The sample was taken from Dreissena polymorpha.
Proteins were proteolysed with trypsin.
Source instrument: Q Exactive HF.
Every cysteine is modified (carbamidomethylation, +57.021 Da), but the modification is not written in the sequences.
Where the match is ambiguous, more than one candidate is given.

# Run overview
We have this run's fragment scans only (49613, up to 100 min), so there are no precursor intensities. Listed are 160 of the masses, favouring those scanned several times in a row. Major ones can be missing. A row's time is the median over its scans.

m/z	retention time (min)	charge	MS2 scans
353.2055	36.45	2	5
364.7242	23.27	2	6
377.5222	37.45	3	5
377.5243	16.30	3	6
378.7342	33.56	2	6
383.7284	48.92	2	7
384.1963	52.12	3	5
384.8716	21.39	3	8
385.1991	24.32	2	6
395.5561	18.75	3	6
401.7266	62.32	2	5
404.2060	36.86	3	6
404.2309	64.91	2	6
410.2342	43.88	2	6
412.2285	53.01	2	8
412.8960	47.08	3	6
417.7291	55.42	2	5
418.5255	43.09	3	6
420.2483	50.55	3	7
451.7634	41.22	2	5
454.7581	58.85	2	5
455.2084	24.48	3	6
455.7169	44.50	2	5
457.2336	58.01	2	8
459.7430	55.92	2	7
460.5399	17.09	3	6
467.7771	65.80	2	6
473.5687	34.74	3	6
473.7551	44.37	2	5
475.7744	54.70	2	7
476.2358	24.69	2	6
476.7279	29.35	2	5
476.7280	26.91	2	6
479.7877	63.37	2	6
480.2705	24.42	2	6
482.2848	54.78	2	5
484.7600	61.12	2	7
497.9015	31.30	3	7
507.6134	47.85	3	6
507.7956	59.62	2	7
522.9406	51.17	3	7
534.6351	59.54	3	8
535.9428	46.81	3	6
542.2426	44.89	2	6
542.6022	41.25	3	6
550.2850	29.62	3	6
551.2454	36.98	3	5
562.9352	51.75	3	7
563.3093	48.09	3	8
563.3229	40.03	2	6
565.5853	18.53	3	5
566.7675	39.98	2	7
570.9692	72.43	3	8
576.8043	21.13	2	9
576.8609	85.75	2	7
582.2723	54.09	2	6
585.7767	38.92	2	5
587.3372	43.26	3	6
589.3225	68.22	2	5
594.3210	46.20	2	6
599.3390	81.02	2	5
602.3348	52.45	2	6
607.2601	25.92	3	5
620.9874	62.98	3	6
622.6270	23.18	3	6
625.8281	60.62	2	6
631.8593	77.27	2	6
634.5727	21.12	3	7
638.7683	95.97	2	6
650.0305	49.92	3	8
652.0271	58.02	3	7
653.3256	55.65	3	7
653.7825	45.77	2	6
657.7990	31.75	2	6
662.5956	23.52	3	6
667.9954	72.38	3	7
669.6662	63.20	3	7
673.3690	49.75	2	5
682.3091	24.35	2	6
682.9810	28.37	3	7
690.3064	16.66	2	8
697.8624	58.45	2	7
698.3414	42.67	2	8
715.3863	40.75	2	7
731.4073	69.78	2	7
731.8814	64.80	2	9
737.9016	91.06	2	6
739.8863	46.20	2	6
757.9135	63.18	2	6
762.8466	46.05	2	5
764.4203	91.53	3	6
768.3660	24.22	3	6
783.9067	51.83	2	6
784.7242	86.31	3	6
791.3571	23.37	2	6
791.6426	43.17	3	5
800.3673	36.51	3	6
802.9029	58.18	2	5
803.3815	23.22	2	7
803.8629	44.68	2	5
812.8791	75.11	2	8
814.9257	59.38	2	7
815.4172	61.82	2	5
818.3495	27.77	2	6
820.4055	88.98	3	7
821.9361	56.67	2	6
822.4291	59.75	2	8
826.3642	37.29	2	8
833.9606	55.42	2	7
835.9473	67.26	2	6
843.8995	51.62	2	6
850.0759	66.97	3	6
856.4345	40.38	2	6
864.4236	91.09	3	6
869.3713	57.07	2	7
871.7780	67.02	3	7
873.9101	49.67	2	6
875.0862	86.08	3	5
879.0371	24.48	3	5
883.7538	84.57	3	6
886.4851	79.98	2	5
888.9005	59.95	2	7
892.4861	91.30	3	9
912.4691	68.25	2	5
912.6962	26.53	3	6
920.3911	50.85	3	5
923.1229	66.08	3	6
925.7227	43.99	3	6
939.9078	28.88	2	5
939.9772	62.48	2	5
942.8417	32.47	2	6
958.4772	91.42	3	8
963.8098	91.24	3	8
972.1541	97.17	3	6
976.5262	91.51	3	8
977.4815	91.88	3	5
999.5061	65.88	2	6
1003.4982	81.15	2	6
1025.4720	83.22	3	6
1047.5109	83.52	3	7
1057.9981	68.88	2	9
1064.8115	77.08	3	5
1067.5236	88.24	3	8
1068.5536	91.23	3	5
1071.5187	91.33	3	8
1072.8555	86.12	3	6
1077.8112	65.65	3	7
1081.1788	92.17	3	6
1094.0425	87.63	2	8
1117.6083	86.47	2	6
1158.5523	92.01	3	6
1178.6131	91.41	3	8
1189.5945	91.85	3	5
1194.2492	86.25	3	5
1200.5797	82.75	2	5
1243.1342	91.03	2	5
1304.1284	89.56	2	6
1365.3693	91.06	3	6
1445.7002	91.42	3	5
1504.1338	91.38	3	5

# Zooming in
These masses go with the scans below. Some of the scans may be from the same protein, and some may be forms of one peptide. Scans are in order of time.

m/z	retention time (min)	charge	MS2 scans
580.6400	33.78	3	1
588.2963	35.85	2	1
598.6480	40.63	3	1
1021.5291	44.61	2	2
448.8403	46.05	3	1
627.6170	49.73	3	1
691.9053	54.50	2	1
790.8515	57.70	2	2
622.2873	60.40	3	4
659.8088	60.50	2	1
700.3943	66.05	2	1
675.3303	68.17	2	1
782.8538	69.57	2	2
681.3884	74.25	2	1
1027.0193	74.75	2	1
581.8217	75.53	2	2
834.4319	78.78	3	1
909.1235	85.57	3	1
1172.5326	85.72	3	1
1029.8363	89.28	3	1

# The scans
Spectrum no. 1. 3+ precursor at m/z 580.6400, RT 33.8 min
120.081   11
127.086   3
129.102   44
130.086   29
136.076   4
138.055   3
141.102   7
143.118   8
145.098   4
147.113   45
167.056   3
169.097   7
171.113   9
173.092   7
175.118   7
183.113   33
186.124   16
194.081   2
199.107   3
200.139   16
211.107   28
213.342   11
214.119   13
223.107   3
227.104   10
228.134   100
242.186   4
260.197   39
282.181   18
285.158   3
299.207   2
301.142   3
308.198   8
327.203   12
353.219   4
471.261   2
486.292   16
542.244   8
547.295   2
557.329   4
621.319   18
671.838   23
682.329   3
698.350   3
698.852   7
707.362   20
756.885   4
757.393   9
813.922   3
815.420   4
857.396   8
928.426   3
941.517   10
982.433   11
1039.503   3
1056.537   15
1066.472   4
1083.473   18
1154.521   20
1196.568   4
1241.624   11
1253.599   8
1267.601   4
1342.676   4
Fragment matches: y1 147.113; y2 260.197; y4 486.292; y5 557.329; y8 941.517; y8++ 471.261; y9 1056.537; y11 1241.624; y11++ 621.319; y12 1342.676; y12++ 671.838; y13++ 707.362; y14++ 756.885; b2 228.134; b3 327.203; y1-H2O 129.102; y1-NH3 130.086; y2-H2O 242.186; y13-H2O++ 698.350; b2-NH3 211.107; a2 200.139; a3 299.207; int AP-CO 141.102; int VA-CO 143.118; int AT-CO 145.098; int AP 169.097; int VA 171.113; int AT 173.092; int NV-CO 186.124; int PE-CO 199.107; int NV 214.119; int PE 227.104; int NVA 285.158
Potential peptides:
1. LNVATGQDNNRAPEIK: 0.99
Source protein: Ig-like domain-containing protein (DPMN_071256, A0A9D3Z289)

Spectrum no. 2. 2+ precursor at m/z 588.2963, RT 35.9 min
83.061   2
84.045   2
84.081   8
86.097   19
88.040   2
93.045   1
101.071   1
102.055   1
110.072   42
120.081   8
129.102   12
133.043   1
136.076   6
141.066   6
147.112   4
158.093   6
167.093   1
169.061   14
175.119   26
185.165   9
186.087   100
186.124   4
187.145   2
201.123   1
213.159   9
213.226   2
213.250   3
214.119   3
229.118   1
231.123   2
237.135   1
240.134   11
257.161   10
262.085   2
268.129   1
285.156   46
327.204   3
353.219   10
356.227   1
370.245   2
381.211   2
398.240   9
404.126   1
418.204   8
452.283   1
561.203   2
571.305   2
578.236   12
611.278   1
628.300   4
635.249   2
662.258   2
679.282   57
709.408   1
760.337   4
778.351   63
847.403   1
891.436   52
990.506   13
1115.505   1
Fragment matches: y1 175.119; y4 418.204; y5 578.236; y6 679.282; y7 778.351; y8 891.436; y9 990.506; b2 186.087; b3 285.156; b4 398.240; y5-NH3 561.203; y6-NH3 662.258; y7-H2O 760.337; b2-NH3 169.061; b3-NH3 268.129; b4-NH3 381.211; a2 158.093; a3 257.161; a4 370.245; int VL-CO 185.165; int NV-CO 186.124; int VT 201.123; int VL 213.159; int NV 214.119; int TC 262.085; int NVL 327.204; int CGAD 404.126; immonium L/I 86.097; immonium D 88.040; immonium C(cam) 133.043
Potential peptides:
1. ANVLVTCGADR: 0.99
Source protein: Actin-related protein 2/3 complex subunit (DPMN_024500, A0A9D4RBN6)

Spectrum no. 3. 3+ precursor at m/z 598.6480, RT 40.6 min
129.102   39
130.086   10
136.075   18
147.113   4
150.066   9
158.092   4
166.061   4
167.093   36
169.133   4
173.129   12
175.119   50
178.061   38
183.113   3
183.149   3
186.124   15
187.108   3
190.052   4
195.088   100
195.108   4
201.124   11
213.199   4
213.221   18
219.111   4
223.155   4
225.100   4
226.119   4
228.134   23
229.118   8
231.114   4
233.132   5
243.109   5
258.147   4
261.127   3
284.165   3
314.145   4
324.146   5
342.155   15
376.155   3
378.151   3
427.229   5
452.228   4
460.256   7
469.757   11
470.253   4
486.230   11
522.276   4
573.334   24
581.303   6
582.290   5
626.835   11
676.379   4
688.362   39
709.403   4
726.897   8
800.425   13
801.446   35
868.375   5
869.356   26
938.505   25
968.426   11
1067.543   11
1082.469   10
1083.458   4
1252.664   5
Fragment matches: y1 175.119; y4 460.256; y5 573.334; y6 688.362; y7 801.446; y8 938.505; y8++ 469.757; y9 1067.543; y11 1252.664; y11++ 626.835; y12++ 676.379; y13++ 726.897; y14++ 800.425; b2 195.088; b3 342.155; y1-NH3 158.092; b3-H2O 324.146; a2 167.093; int TV-CO 173.129; int TV-H2O 183.113; int GK 186.124; int TV 201.124; int ID 229.118; int KE 258.147; int GKEH 452.228
Potential peptides:
1. GHFTVGKEHIDLVADR: 0.99
Source protein: Tubulin alpha chain (DPMN_057971, A0A9D4HCW2)

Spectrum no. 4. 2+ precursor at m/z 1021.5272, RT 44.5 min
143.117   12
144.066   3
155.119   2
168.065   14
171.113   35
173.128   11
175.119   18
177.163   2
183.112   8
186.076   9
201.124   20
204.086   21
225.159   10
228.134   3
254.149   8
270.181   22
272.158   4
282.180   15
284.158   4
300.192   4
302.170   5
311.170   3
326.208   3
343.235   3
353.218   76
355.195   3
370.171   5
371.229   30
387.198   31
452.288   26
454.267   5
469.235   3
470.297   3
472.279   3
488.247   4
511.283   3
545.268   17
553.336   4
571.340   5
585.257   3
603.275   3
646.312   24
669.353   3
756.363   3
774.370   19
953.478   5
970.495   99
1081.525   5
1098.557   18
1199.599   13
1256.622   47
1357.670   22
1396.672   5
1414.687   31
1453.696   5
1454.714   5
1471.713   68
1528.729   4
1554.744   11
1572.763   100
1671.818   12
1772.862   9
Fragment matches: y1 175.119; y3 387.198; y4 488.247; y5 545.268; y6 646.312; y7 774.370; y9 970.495; y10 1098.557; y11 1199.599; y12 1256.622; y13 1357.670; y14 1414.687; y15 1471.713; y16 1572.763; y17 1671.818; y18 1772.862; b2 171.113; b3 270.181; b4 371.229; b5 470.297; b6 571.340; y3-NH3 370.171; y7-H2O 756.363; y10-NH3 1081.525; y14-H2O 1396.672; y15-H2O 1453.696; y16-H2O 1554.744; b4-H2O 353.218; b5-H2O 452.288; b6-H2O 553.336; a2 143.117; a4 343.235; int VT-CO 173.128; int VT-H2O 183.112; int VT 201.124; int VQ 228.134; int VVT-H2O 282.180; int TVT-H2O 284.158; int VVT 300.192; int TVT 302.170
Potential peptides:
1. AVVTVTGGTGTQPVQTGTPDR: 0.75

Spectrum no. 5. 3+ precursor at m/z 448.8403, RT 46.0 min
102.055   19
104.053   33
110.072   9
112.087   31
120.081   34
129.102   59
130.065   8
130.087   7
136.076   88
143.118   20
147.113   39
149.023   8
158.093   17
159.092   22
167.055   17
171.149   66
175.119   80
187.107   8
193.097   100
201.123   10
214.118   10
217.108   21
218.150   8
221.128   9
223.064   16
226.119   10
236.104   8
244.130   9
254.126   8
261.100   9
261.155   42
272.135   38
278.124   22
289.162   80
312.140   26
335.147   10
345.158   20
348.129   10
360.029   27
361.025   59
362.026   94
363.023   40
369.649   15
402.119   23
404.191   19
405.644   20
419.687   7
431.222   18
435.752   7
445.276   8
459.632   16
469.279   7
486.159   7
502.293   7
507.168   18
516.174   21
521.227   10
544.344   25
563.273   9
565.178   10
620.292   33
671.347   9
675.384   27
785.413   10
Fragment matches: nothing assigned
Potential peptides: unassigned

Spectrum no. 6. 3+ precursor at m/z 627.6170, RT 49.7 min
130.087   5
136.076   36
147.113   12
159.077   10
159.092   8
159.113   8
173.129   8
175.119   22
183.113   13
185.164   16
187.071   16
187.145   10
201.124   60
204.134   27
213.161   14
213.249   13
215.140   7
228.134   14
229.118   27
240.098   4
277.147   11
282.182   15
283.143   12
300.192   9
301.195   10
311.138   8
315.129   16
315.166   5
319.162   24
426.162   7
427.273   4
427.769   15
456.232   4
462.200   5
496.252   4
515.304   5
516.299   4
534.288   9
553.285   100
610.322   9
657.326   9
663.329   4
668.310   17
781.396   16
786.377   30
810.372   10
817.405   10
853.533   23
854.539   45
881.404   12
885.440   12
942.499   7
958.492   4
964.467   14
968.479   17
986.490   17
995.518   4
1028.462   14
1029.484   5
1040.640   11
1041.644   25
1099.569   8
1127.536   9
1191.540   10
Fragment matches: y1 147.113; y2 204.134; y3 319.162; y5 534.288; y6 663.329; y7 810.372; y8 881.404; y9 1028.462; y10 1191.540; b2 229.118; y1-NH3 130.087; y8-CH4SO 817.405; y10-CH4SO 1127.536; a2 201.124; int GEQ 315.129; int GEQF 462.200; immonium Y 136.076
Potential peptides:
1. VEGEQFYFAM(ox)ESKN(deam)GK: 0.99
Source protein: Uncharacterized protein (DPMN_154696, A0A9D4JAM8)

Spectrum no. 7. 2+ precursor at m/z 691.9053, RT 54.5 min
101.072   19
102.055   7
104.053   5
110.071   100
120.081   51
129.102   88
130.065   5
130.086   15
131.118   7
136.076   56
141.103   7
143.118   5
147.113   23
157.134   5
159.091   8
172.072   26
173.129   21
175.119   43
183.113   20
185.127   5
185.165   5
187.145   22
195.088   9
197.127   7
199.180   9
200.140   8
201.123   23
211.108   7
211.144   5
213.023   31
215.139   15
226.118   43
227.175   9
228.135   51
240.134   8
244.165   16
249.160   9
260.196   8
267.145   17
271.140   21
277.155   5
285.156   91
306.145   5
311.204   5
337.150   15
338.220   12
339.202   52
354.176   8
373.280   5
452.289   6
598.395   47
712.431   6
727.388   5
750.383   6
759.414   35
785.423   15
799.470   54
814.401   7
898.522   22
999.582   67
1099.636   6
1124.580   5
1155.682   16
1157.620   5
Fragment matches: y1 147.113; y2 260.196; y3 373.280; y5 598.395; y6 712.431; y7 799.470; y8 898.522; y9 999.582; y11 1155.682; b2 228.135; b3 285.156; b8 785.423; y1-H2O 129.102; y1-NH3 130.086; b2-NH3 211.108; b3-H2O 267.145; a2 200.140; int NGV 271.140; int PQI 339.202; int PQIL 452.289; immonium Q 101.072
Potential peptides:
1. INGVTVSNPQILK: 0.99
Source protein: Ig-like domain-containing protein (DPMN_071256, A0A9D3Z289)

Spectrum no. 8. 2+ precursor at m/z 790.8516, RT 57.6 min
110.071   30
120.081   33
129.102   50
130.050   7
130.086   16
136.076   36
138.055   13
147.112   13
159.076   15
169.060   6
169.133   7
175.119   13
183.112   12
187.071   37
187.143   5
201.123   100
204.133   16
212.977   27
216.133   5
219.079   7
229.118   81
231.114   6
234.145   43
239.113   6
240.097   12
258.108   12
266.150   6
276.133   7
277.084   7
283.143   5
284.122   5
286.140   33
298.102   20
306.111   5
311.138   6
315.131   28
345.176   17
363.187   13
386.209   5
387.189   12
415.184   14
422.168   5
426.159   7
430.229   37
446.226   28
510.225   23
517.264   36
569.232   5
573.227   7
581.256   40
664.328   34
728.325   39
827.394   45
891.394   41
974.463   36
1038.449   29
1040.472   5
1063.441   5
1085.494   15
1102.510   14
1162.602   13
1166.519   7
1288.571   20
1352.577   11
Relative to scan 6, this peptide measures about 300.14 Da lighter. Shared peaks include that scan's b2 and y1. Moved by the same mass: scan 6's y5 to 234.145 (y2 here), y6 to 363.187 (y3 here), y7 to 510.225 (y4 here), y8 to 581.256 (y5 here), y9 to 728.325 (y6 here).
Fragment matches: y1 147.112; y2 234.145; y3 363.187; y4 510.225; y5 581.256; y6 728.325; y7 891.394; y8 1038.449; y9 1166.519; y11 1352.577; b2 229.118; b3 286.140; b4 415.184; y1-H2O 129.102; y1-NH3 130.086; y2-H2O 216.133; y3-H2O 345.176; y4-CH4SO 446.226; y5-CH4SO 517.264; y6-CH4SO 664.328; y7-CH4SO 827.394; y8-CH4SO 974.463; a2 201.123; a4 387.189; int EG-CO 159.076; int EG-H2O 169.060; int EG 187.071; int AM(ox) 219.079; int EQ-H2O 240.097; int EQ 258.108; int QF 276.133; int M(ox)E 277.084; int FY-CO 283.143; int FY 311.138; int GEQ 315.131; immonium F 120.081; immonium Y 136.076
Potential peptides:
1. VEGEQFYFAM(ox)ESK: 0.99
Source protein: Uncharacterized protein (DPMN_154696, A0A9D4JAM8)

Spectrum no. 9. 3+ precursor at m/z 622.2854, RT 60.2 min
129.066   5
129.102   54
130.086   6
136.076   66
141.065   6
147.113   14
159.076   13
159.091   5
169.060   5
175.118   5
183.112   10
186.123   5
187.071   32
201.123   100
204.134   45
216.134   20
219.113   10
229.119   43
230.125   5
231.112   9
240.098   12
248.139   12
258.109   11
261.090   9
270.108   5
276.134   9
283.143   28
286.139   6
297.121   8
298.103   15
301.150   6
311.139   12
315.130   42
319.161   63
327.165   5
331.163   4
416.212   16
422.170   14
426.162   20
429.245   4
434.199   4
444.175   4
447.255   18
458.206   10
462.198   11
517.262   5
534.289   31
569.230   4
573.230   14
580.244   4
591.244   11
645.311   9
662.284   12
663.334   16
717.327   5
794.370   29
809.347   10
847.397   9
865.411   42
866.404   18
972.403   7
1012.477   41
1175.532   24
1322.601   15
Compared with scan 6, this peptide measures about 15.99 Da lighter. Recurring here: scan 6's b2, y1, y2, y3, y5 and y6. Moved by the same mass: that scan's y7 to 794.370, y8 to 865.411, y9 to 1012.477, y10 to 1175.532.
Fragment matches: y1 147.113; y2 204.134; y3 319.161; y4 447.255; y5 534.289; y6 663.334; y7 794.370; y8 865.411; y9 1012.477; y10 1175.532; y11 1322.601; b2 229.119; b3 286.139; y1-H2O 129.102; y1-NH3 130.086; y2-H2O 186.123; y3-H2O 301.150; y4-H2O 429.245; y5-NH3 517.262; y6-H2O 645.311; y8-H2O 847.397; y12-NH3++ 717.327; a2 201.123; int EG-CO 159.076; int EG-H2O 169.060; int EG 187.071; int SK 216.134; int FA 219.113; int EQ-H2O 240.098; int QF-CO 248.139; int EQ 258.109; int ME 261.090; int QF 276.134; int FY-CO 283.143; int GEQ-H2O 297.121; int FY 311.139; int GEQ 315.130; int SKN(deam) 331.163; int EGEQ 444.175; int FYF 458.206; int GEQF 462.198; immonium Y 136.076
Potential peptides:
1. VEGEQFYFAMESKN(deam)GK: 0.99
Source protein: Uncharacterized protein (DPMN_154696, A0A9D4JAM8)

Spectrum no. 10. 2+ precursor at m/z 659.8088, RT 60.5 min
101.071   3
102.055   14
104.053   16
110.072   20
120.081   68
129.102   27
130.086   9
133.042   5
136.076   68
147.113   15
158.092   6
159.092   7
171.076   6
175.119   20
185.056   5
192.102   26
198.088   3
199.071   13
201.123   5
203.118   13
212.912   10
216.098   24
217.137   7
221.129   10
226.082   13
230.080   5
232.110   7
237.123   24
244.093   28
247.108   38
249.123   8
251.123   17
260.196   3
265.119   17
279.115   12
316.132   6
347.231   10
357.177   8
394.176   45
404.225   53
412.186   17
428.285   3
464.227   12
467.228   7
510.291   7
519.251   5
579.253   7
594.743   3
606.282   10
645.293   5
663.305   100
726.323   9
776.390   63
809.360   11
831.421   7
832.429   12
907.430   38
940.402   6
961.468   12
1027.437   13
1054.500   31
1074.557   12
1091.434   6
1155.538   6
Fragment matches: y1 175.119; y4 404.225; y5 519.251; y6 606.282; y7 663.305; y8 776.390; y9 907.430; y10 1054.500; y11 1155.538; b2 265.119; b3 412.186; y1-NH3 158.092; y7-H2O 645.293; b2-H2O 247.108; b3-H2O 394.176; a2 237.123; int TF-CO 221.129; int DGA 244.093; int TF 249.123; int FM-CO 251.123; int FM 279.115; immonium M 104.053; immonium F 120.081; immonium Y 136.076
Potential peptides:
1. YTFMIGSDGATR: 0.99
Source protein: Uncharacterized protein (DPMN_055349, A0A9D4CSJ1)

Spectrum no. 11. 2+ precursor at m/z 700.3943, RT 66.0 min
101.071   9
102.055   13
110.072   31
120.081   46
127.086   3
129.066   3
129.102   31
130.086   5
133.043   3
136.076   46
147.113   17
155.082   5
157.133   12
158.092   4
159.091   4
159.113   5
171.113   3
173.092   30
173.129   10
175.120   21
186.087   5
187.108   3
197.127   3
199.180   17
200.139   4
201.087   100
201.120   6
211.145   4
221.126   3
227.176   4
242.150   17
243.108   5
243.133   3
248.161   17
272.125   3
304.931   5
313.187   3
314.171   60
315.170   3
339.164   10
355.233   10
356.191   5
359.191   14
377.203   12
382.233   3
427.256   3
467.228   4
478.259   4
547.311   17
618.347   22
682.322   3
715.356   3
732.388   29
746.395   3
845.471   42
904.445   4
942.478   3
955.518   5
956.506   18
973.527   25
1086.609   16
Fragment matches: y1 147.113; y2 248.161; y3 377.203; y5 547.311; y6 618.347; y7 732.388; y8 845.471; y9 973.527; y10 1086.609; b2 201.087; b3 314.171; b4 427.256; y1-H2O 129.102; y1-NH3 130.086; y3-H2O 359.191; y7-NH3 715.356; y9-H2O 955.518; y9-NH3 956.506; y9-H2O++ 478.259; a2 173.092; int AG 129.066; int NA-CO 158.092; int GI 171.113; int NA 186.087; int LL-CO 199.180; int LL 227.176; int LQ 242.150; int NAG 243.108; int EL 243.133; int LLQ 355.233; int QLN 356.191; immonium Q 101.071; immonium E 102.055
Potential peptides:
1. AELLQLNAGIETK: 0.99
Source protein: Uncharacterized protein (DPMN_063415, A0A9D4HL40)

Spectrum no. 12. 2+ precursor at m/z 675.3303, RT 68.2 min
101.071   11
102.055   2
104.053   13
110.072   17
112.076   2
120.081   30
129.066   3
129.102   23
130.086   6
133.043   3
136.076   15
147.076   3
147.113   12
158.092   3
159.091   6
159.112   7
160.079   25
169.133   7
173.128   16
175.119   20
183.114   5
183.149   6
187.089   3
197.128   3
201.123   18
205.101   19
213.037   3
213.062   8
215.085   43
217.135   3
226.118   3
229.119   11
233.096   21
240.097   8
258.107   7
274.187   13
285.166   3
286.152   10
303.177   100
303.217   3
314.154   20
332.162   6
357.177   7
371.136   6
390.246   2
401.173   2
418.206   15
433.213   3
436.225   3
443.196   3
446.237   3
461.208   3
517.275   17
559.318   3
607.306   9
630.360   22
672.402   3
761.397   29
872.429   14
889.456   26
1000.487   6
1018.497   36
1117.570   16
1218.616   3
Fragment matches: y1 175.119; y2 303.177; y3 418.206; y4 517.275; y5 630.360; y6 761.397; y7 889.456; y8 1018.497; y9 1117.570; y10 1218.616; b2 233.096; b3 332.162; b4 461.208; y1-NH3 158.092; y2-H2O 285.166; y2-NH3 286.152; y3-NH3 401.173; y7-NH3 872.429; y7-H2O++ 436.225; y8-H2O 1000.487; b2-H2O 215.085; b3-H2O 314.154; b4-H2O 443.196; a2 205.101; a4 433.213; int TV-CO 173.128; int TV-H2O 183.114; int TV 201.123; int VE 229.119; int EQ-H2O 240.097; int EQ 258.107; int VEQ 357.177; immonium Q 101.071; immonium E 102.055; immonium M 104.053
Potential peptides:
1. MTVEQMLVDQR: 0.99
Source protein: Uncharacterized protein (DPMN_063415, A0A9D4HL40)

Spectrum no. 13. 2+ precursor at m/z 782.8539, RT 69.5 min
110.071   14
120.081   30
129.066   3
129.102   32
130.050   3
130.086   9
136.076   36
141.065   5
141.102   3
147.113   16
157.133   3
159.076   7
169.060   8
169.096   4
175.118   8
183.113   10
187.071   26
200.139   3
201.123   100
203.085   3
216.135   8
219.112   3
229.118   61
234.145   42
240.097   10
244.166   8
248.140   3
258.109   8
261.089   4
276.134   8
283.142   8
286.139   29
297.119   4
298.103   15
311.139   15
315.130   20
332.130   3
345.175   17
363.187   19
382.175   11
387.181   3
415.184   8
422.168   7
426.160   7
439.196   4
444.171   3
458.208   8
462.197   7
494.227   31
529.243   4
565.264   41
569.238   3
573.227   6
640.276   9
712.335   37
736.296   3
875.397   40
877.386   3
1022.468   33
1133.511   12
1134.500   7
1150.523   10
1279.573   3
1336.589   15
Against scan 8, the neutral mass is about 16.00 Da lighter. Recurring here: scan 8's b2, b3, b4, y1, y2 and y3. Shifted by that mass: scan 8's y4 to 494.227, y5 to 565.264, y6 to 712.335, y7 to 875.397, y8 to 1022.468.
Fragment matches: y1 147.113; y2 234.145; y3 363.187; y4 494.227; y5 565.264; y6 712.335; y7 875.397; y8 1022.468; y9 1150.523; y10 1279.573; y11 1336.589; b2 229.118; b3 286.139; b4 415.184; y1-H2O 129.102; y1-NH3 130.086; y2-H2O 216.135; y3-H2O 345.175; a2 201.123; int EG-CO 159.076; int EG-H2O 169.060; int EG 187.071; int AM 203.085; int FA 219.112; int EQ-H2O 240.097; int QF-CO 248.140; int EQ 258.109; int ME 261.089; int QF 276.134; int FY-CO 283.142; int GEQ-H2O 297.119; int FY 311.139; int GEQ 315.130; int AME 332.130; int YFA 382.175; int QFY 439.196; int EGEQ 444.171; int FYF 458.208; int GEQF 462.197; int FYFA 529.243; immonium F 120.081; immonium Y 136.076
Potential peptides:
1. VEGEQFYFAMESK: 0.99
Source protein: Uncharacterized protein (DPMN_154696, A0A9D4JAM8)

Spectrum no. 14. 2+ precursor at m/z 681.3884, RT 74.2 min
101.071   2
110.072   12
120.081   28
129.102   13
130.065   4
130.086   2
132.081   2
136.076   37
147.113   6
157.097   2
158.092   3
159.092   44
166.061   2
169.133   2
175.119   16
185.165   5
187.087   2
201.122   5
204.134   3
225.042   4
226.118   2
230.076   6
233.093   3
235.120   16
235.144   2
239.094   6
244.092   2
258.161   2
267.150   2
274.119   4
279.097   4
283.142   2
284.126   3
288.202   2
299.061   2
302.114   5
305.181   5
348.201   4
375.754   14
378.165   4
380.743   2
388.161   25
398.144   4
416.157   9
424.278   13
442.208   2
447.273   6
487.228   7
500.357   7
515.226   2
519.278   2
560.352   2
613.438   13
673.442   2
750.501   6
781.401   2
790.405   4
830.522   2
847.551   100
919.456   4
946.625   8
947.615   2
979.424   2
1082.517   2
Fragment matches: y1 175.119; y2 288.202; y4 500.357; y5 613.438; y6 750.501; y6++ 375.754; y7 847.551; y7++ 424.278; y8 946.625; b3 230.076; b4 416.157; b5 515.226; y1-NH3 158.092; y7-NH3 830.522; b4-H2O 398.144; a4 388.161; a5 487.228; int PH 235.120; int DW-CO 274.119; int DW 302.114; int PHL 348.201; int VPHL 447.273; int PHLVI 560.352; int PHLVIL 673.442; immonium H 110.072; immonium W 159.092
Potential peptides:
1. GGDWVPHLVILR: 0.99
Source protein: Actin-related protein 2/3 complex subunit (DPMN_024500, A0A9D4RBN6)

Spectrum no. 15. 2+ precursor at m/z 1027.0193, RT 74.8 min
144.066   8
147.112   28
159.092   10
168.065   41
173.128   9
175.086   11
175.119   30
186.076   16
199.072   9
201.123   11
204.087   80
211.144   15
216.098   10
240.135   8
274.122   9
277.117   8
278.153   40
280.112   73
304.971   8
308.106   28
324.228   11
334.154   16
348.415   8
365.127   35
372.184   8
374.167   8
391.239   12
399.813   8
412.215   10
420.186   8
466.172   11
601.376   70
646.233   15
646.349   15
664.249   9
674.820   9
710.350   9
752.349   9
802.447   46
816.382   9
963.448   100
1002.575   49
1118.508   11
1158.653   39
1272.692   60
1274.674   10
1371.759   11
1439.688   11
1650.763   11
Fragment matches: y1 147.112; y2 278.153; y3 391.239; y5 601.376; y7 802.447; y9 1002.575; y11 1158.653; y12 1272.692; y13 1371.759; b2 308.106; b3 365.127; b4 466.172; b6-NH3 664.249; a2 280.112; int TV-CO 173.128; int TV 201.123; int PL 211.144; int TN 216.098; int PLI 324.228; int GTNT 374.167; int SNPL 412.215; int FGTN 420.186
Potential peptides:
1. CFGTNTVNGVTVSNPLIMK at M+1: 0.98
Source protein: a variant or close relative of Ig-like domain-containing protein (DPMN_071256, A0A9D3Z289)

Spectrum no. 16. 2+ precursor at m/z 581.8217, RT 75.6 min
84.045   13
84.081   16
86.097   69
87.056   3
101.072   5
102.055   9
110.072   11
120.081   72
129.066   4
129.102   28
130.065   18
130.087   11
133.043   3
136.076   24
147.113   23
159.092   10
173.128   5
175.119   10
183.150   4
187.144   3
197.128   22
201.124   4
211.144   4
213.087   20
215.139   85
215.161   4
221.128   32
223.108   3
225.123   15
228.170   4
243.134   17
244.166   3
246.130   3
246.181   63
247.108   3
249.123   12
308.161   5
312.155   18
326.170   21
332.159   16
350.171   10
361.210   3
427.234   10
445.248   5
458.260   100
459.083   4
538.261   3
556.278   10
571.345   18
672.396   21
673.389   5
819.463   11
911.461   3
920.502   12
Fragment matches: y1 147.113; y2 246.181; y3 361.210; y4 458.260; y5 571.345; y6 672.396; y7 819.463; y8 920.502; b2 243.134; y1-H2O 129.102; y1-NH3 130.087; y2-H2O 228.170; b2-H2O 225.123; b3-H2O 326.170; a1 102.055; a2 215.139; int IP-CO 183.150; int IP 211.144; int PD 213.087; int TF-CO 221.128; int TF 249.123; int PDV 312.155; int TFT-H2O 332.159; int TFT 350.171; immonium E-H2O 84.045; immonium K-NH3 84.081; immonium L/I 86.097; immonium F 120.081
Potential peptides:
1. ELTFTIPDVK: 0.99
Source protein: Ig-like domain-containing protein (DPMN_071256, A0A9D3Z289)

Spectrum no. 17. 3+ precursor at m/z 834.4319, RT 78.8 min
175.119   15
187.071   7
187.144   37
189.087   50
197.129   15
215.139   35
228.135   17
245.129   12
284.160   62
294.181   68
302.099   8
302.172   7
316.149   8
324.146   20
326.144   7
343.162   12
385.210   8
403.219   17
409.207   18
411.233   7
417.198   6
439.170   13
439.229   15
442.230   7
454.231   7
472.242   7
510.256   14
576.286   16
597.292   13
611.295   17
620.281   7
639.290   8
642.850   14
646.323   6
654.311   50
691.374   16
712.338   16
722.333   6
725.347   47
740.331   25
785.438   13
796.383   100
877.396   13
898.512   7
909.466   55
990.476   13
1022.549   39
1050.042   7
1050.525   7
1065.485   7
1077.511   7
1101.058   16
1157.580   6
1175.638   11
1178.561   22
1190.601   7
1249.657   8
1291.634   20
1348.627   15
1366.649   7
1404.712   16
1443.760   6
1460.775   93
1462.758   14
Fragment matches: y2 294.181; y3 409.207; y4 510.256; y5 597.292; y6 654.311; y7 725.347; y8 796.383; y9 909.466; y10 1022.549; y14 1460.775; y19++ 1050.042; b2 189.087; b3 302.172; b4 403.219; b12 1366.649; y14-NH3 1443.760; b3-H2O 284.160; b4-H2O 385.210; b5-H2O 472.242; b12-H2O 1348.627; int TI-CO 187.144; int TI-H2O 197.129; int TI 215.139; int NI 228.135; int SLD 316.149; int WH 324.146; int PNN 326.144; int TSLD 417.198; int DWH 439.170; int PNNI 439.229
Potential peptides:
1. STITSLDWHPNNILIAAGSTDFK: 0.90
Source protein: Actin-related protein 2/3 complex subunit (DPMN_024500, A0A9D4RBN6)

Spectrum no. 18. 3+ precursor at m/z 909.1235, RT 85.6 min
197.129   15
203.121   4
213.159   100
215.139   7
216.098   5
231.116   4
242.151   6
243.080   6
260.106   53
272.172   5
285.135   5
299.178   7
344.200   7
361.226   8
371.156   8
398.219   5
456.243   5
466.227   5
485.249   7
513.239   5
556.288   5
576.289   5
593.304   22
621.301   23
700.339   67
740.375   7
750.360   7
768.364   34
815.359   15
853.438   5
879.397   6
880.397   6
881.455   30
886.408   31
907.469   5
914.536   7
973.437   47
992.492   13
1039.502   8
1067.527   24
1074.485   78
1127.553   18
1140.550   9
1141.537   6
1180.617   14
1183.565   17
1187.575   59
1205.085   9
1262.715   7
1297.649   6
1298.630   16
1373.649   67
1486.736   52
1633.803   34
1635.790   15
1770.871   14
Fragment matches: y3 485.249; y5 700.339; y6 815.359; y7 886.408; y8 973.437; y9 1074.485; y10 1187.575; y11 1373.649; y12 1486.736; y13 1633.803; y14 1770.871; y19++ 1127.553; b2 213.159; b3 344.200; int TL-H2O 197.129; int VM-CO 203.121; int TL 215.139; int SQ 216.098; int VM 231.116; int MQ 260.106; int HF 285.135; int PDGT 371.156; int LHF 398.219; int PDGTLH 621.301
Potential peptides:
1. LVMQPDGTLHFLWLTSADSQYFR: 0.99
Source protein: Ig-like domain-containing protein (DPMN_071256, A0A9D3Z289)

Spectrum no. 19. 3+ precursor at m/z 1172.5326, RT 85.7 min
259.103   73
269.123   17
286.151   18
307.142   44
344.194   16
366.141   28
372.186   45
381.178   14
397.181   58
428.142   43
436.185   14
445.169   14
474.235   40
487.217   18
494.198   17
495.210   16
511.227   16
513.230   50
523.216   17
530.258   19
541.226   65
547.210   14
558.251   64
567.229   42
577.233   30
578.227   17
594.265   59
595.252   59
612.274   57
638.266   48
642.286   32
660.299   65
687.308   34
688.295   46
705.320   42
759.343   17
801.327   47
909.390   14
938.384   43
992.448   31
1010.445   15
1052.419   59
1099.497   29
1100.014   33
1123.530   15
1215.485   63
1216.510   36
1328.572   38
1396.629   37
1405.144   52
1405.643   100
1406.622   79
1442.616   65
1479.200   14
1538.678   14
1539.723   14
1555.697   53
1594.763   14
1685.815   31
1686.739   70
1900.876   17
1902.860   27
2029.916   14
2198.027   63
Fragment matches: y2 307.142; y3 436.185; y4 567.229; y5 638.266; y6 801.327; y7 938.384; y8 1052.419; y9 1215.485; y10 1328.572; y11 1442.616; y12 1555.697; y13 1686.739; y15 1900.876; y16 2029.916; y18 2198.027; y18++ 1099.497; y24++ 1405.144; b5 445.169; b6 558.251; b7 705.320; b28++ 1539.723; y12-NH3 1538.678; b5-NH3 428.142; b6-NH3 541.226; b7-H2O 687.308; b7-NH3 688.295; b14-NH3 1396.629; a6 530.258; int SGN 259.103; int PGN 269.123; int SGNL 372.186; int PGNQ 397.181; int PGNQN 511.227; int PGNQNT 612.274; y24++ isotope 1405.643
Potential peptides:
1. ADSGNLFPGNQNTPAETIMLNLYNHYAMECK at M+2: 0.40
2. ADSGNLFPGNQN(deam)TPAETIMLNLYNHYAMECK at M+1: 0.25
3. ADSGNLFPGN(deam)QNTPAETIMLNLYNHYAMECK at M+1: 0.25
4. ADSGNLFPGNQ(deam)NTPAETIMLNLYNHYAMECK at M+1: 0.05
Either deamidation, or the instrument picked a heavier isotope.
Source protein: a variant or close relative of Ig-like domain-containing protein (DPMN_071256, A0A9D3Z289)

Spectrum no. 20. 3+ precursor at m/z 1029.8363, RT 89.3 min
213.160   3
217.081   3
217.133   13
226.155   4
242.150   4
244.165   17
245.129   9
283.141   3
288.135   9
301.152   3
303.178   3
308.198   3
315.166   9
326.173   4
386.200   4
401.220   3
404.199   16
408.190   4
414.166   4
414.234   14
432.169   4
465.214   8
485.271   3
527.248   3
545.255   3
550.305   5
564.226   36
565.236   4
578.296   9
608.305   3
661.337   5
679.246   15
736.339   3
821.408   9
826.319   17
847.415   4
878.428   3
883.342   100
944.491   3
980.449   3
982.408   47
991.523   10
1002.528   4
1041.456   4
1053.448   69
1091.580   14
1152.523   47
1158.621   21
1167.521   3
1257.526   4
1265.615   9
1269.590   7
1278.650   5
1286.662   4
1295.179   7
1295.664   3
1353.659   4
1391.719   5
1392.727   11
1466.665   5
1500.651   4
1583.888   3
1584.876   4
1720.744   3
Fragment matches: y2 244.165; y3 404.199; y4 564.226; y5 679.246; y6 826.319; y7 883.342; y8 982.408; y9 1053.448; y10 1152.523; y11 1265.615; y13 1466.665; b3 301.152; b4 414.234; b7 821.408; b8 878.428; b9 991.523; b11 1278.650; b12 1391.719; y2-H2O 226.155; b3-H2O 283.141; int LV 213.160; int PF-CO 217.133; int PF 245.129; int TW 288.135; int NSL 315.166; int DLP 326.173; int ITW 401.220; int PFY 408.190; int TENS 432.169; int PFYG 465.214; int PFYGI 578.296
Potential peptides:
1. GKDLPFYGITWITENSLVAVGFDCCPK: 0.99
Source protein: Actin-related protein 2/3 complex subunit (DPMN_024500, A0A9D4RBN6)

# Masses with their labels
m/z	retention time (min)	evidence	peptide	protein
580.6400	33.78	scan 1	LNVATGQDNNRAPEIK	Ig-like domain-containing protein (A0A9D3Z289)
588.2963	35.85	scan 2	ANVLVTCGADR	Actin-related protein 2/3 complex subunit (A0A9D4RBN6)
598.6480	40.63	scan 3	GHFTVGKEHIDLVADR	Tubulin alpha chain (A0A9D4HCW2)
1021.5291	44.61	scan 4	AVVTVTGGTGTQPVQTGTPDR (uncertain)	-
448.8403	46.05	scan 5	unassigned	-
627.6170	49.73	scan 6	VEGEQFYFAM(ox)ESKN(deam)GK	Uncharacterized protein (A0A9D4JAM8)
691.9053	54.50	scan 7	INGVTVSNPQILK	Ig-like domain-containing protein (A0A9D3Z289)
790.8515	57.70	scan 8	VEGEQFYFAM(ox)ESK	Uncharacterized protein (A0A9D4JAM8)
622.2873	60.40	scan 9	VEGEQFYFAMESKN(deam)GK	Uncharacterized protein (A0A9D4JAM8)
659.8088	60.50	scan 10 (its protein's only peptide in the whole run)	YTFMIGSDGATR	Uncharacterized protein (A0A9D4CSJ1) (rests on one peptide)
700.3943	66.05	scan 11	AELLQLNAGIETK	Uncharacterized protein (A0A9D4HL40)
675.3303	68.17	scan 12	MTVEQMLVDQR	Uncharacterized protein (A0A9D4HL40)
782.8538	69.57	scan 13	VEGEQFYFAMESK	Uncharacterized protein (A0A9D4JAM8)
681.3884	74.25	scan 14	GGDWVPHLVILR	Actin-related protein 2/3 complex subunit (A0A9D4RBN6)
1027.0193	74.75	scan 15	CFGTNTVNGVTVSNPLIMK at M+1	a variant or close relative of Ig-like domain-containing protein (A0A9D3Z289)
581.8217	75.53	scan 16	ELTFTIPDVK	Ig-like domain-containing protein (A0A9D3Z289)
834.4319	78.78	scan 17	STITSLDWHPNNILIAAGSTDFK	Actin-related protein 2/3 complex subunit (A0A9D4RBN6)
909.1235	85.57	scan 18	LVMQPDGTLHFLWLTSADSQYFR	Ig-like domain-containing protein (A0A9D3Z289)
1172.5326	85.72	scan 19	ADSGNLFPGNQNTPAETIMLNLYNHYAMECK at M+2 (uncertain)	a variant or close relative of Ig-like domain-containing protein (A0A9D3Z289)
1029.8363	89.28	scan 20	GKDLPFYGITWITENSLVAVGFDCCPK	Actin-related protein 2/3 complex subunit (A0A9D4RBN6)

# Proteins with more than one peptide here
- Scans 1, 7, 15, 16, 18 and 19: 6 peptides of Ig-like domain-containing protein (DPMN_071256, A0A9D3Z289) or of its close relatives.
- Scans 2, 14, 17 and 20: 4 peptides of Actin-related protein 2/3 complex subunit (DPMN_024500, A0A9D4RBN6). These scans cover residues 65-75, 84-95, 144-166 and 244-270 of its 371 residues.
- Scans 6, 8, 9 and 13: 2 peptides of Uncharacterized protein (DPMN_154696, A0A9D4JAM8). These scans cover residues 37-52 of its 56 residues.
- Scans 11 and 12: 2 peptides of Uncharacterized protein (DPMN_063415, A0A9D4HL40). These scans cover residues 58-68 and 152-164 of its 260 residues.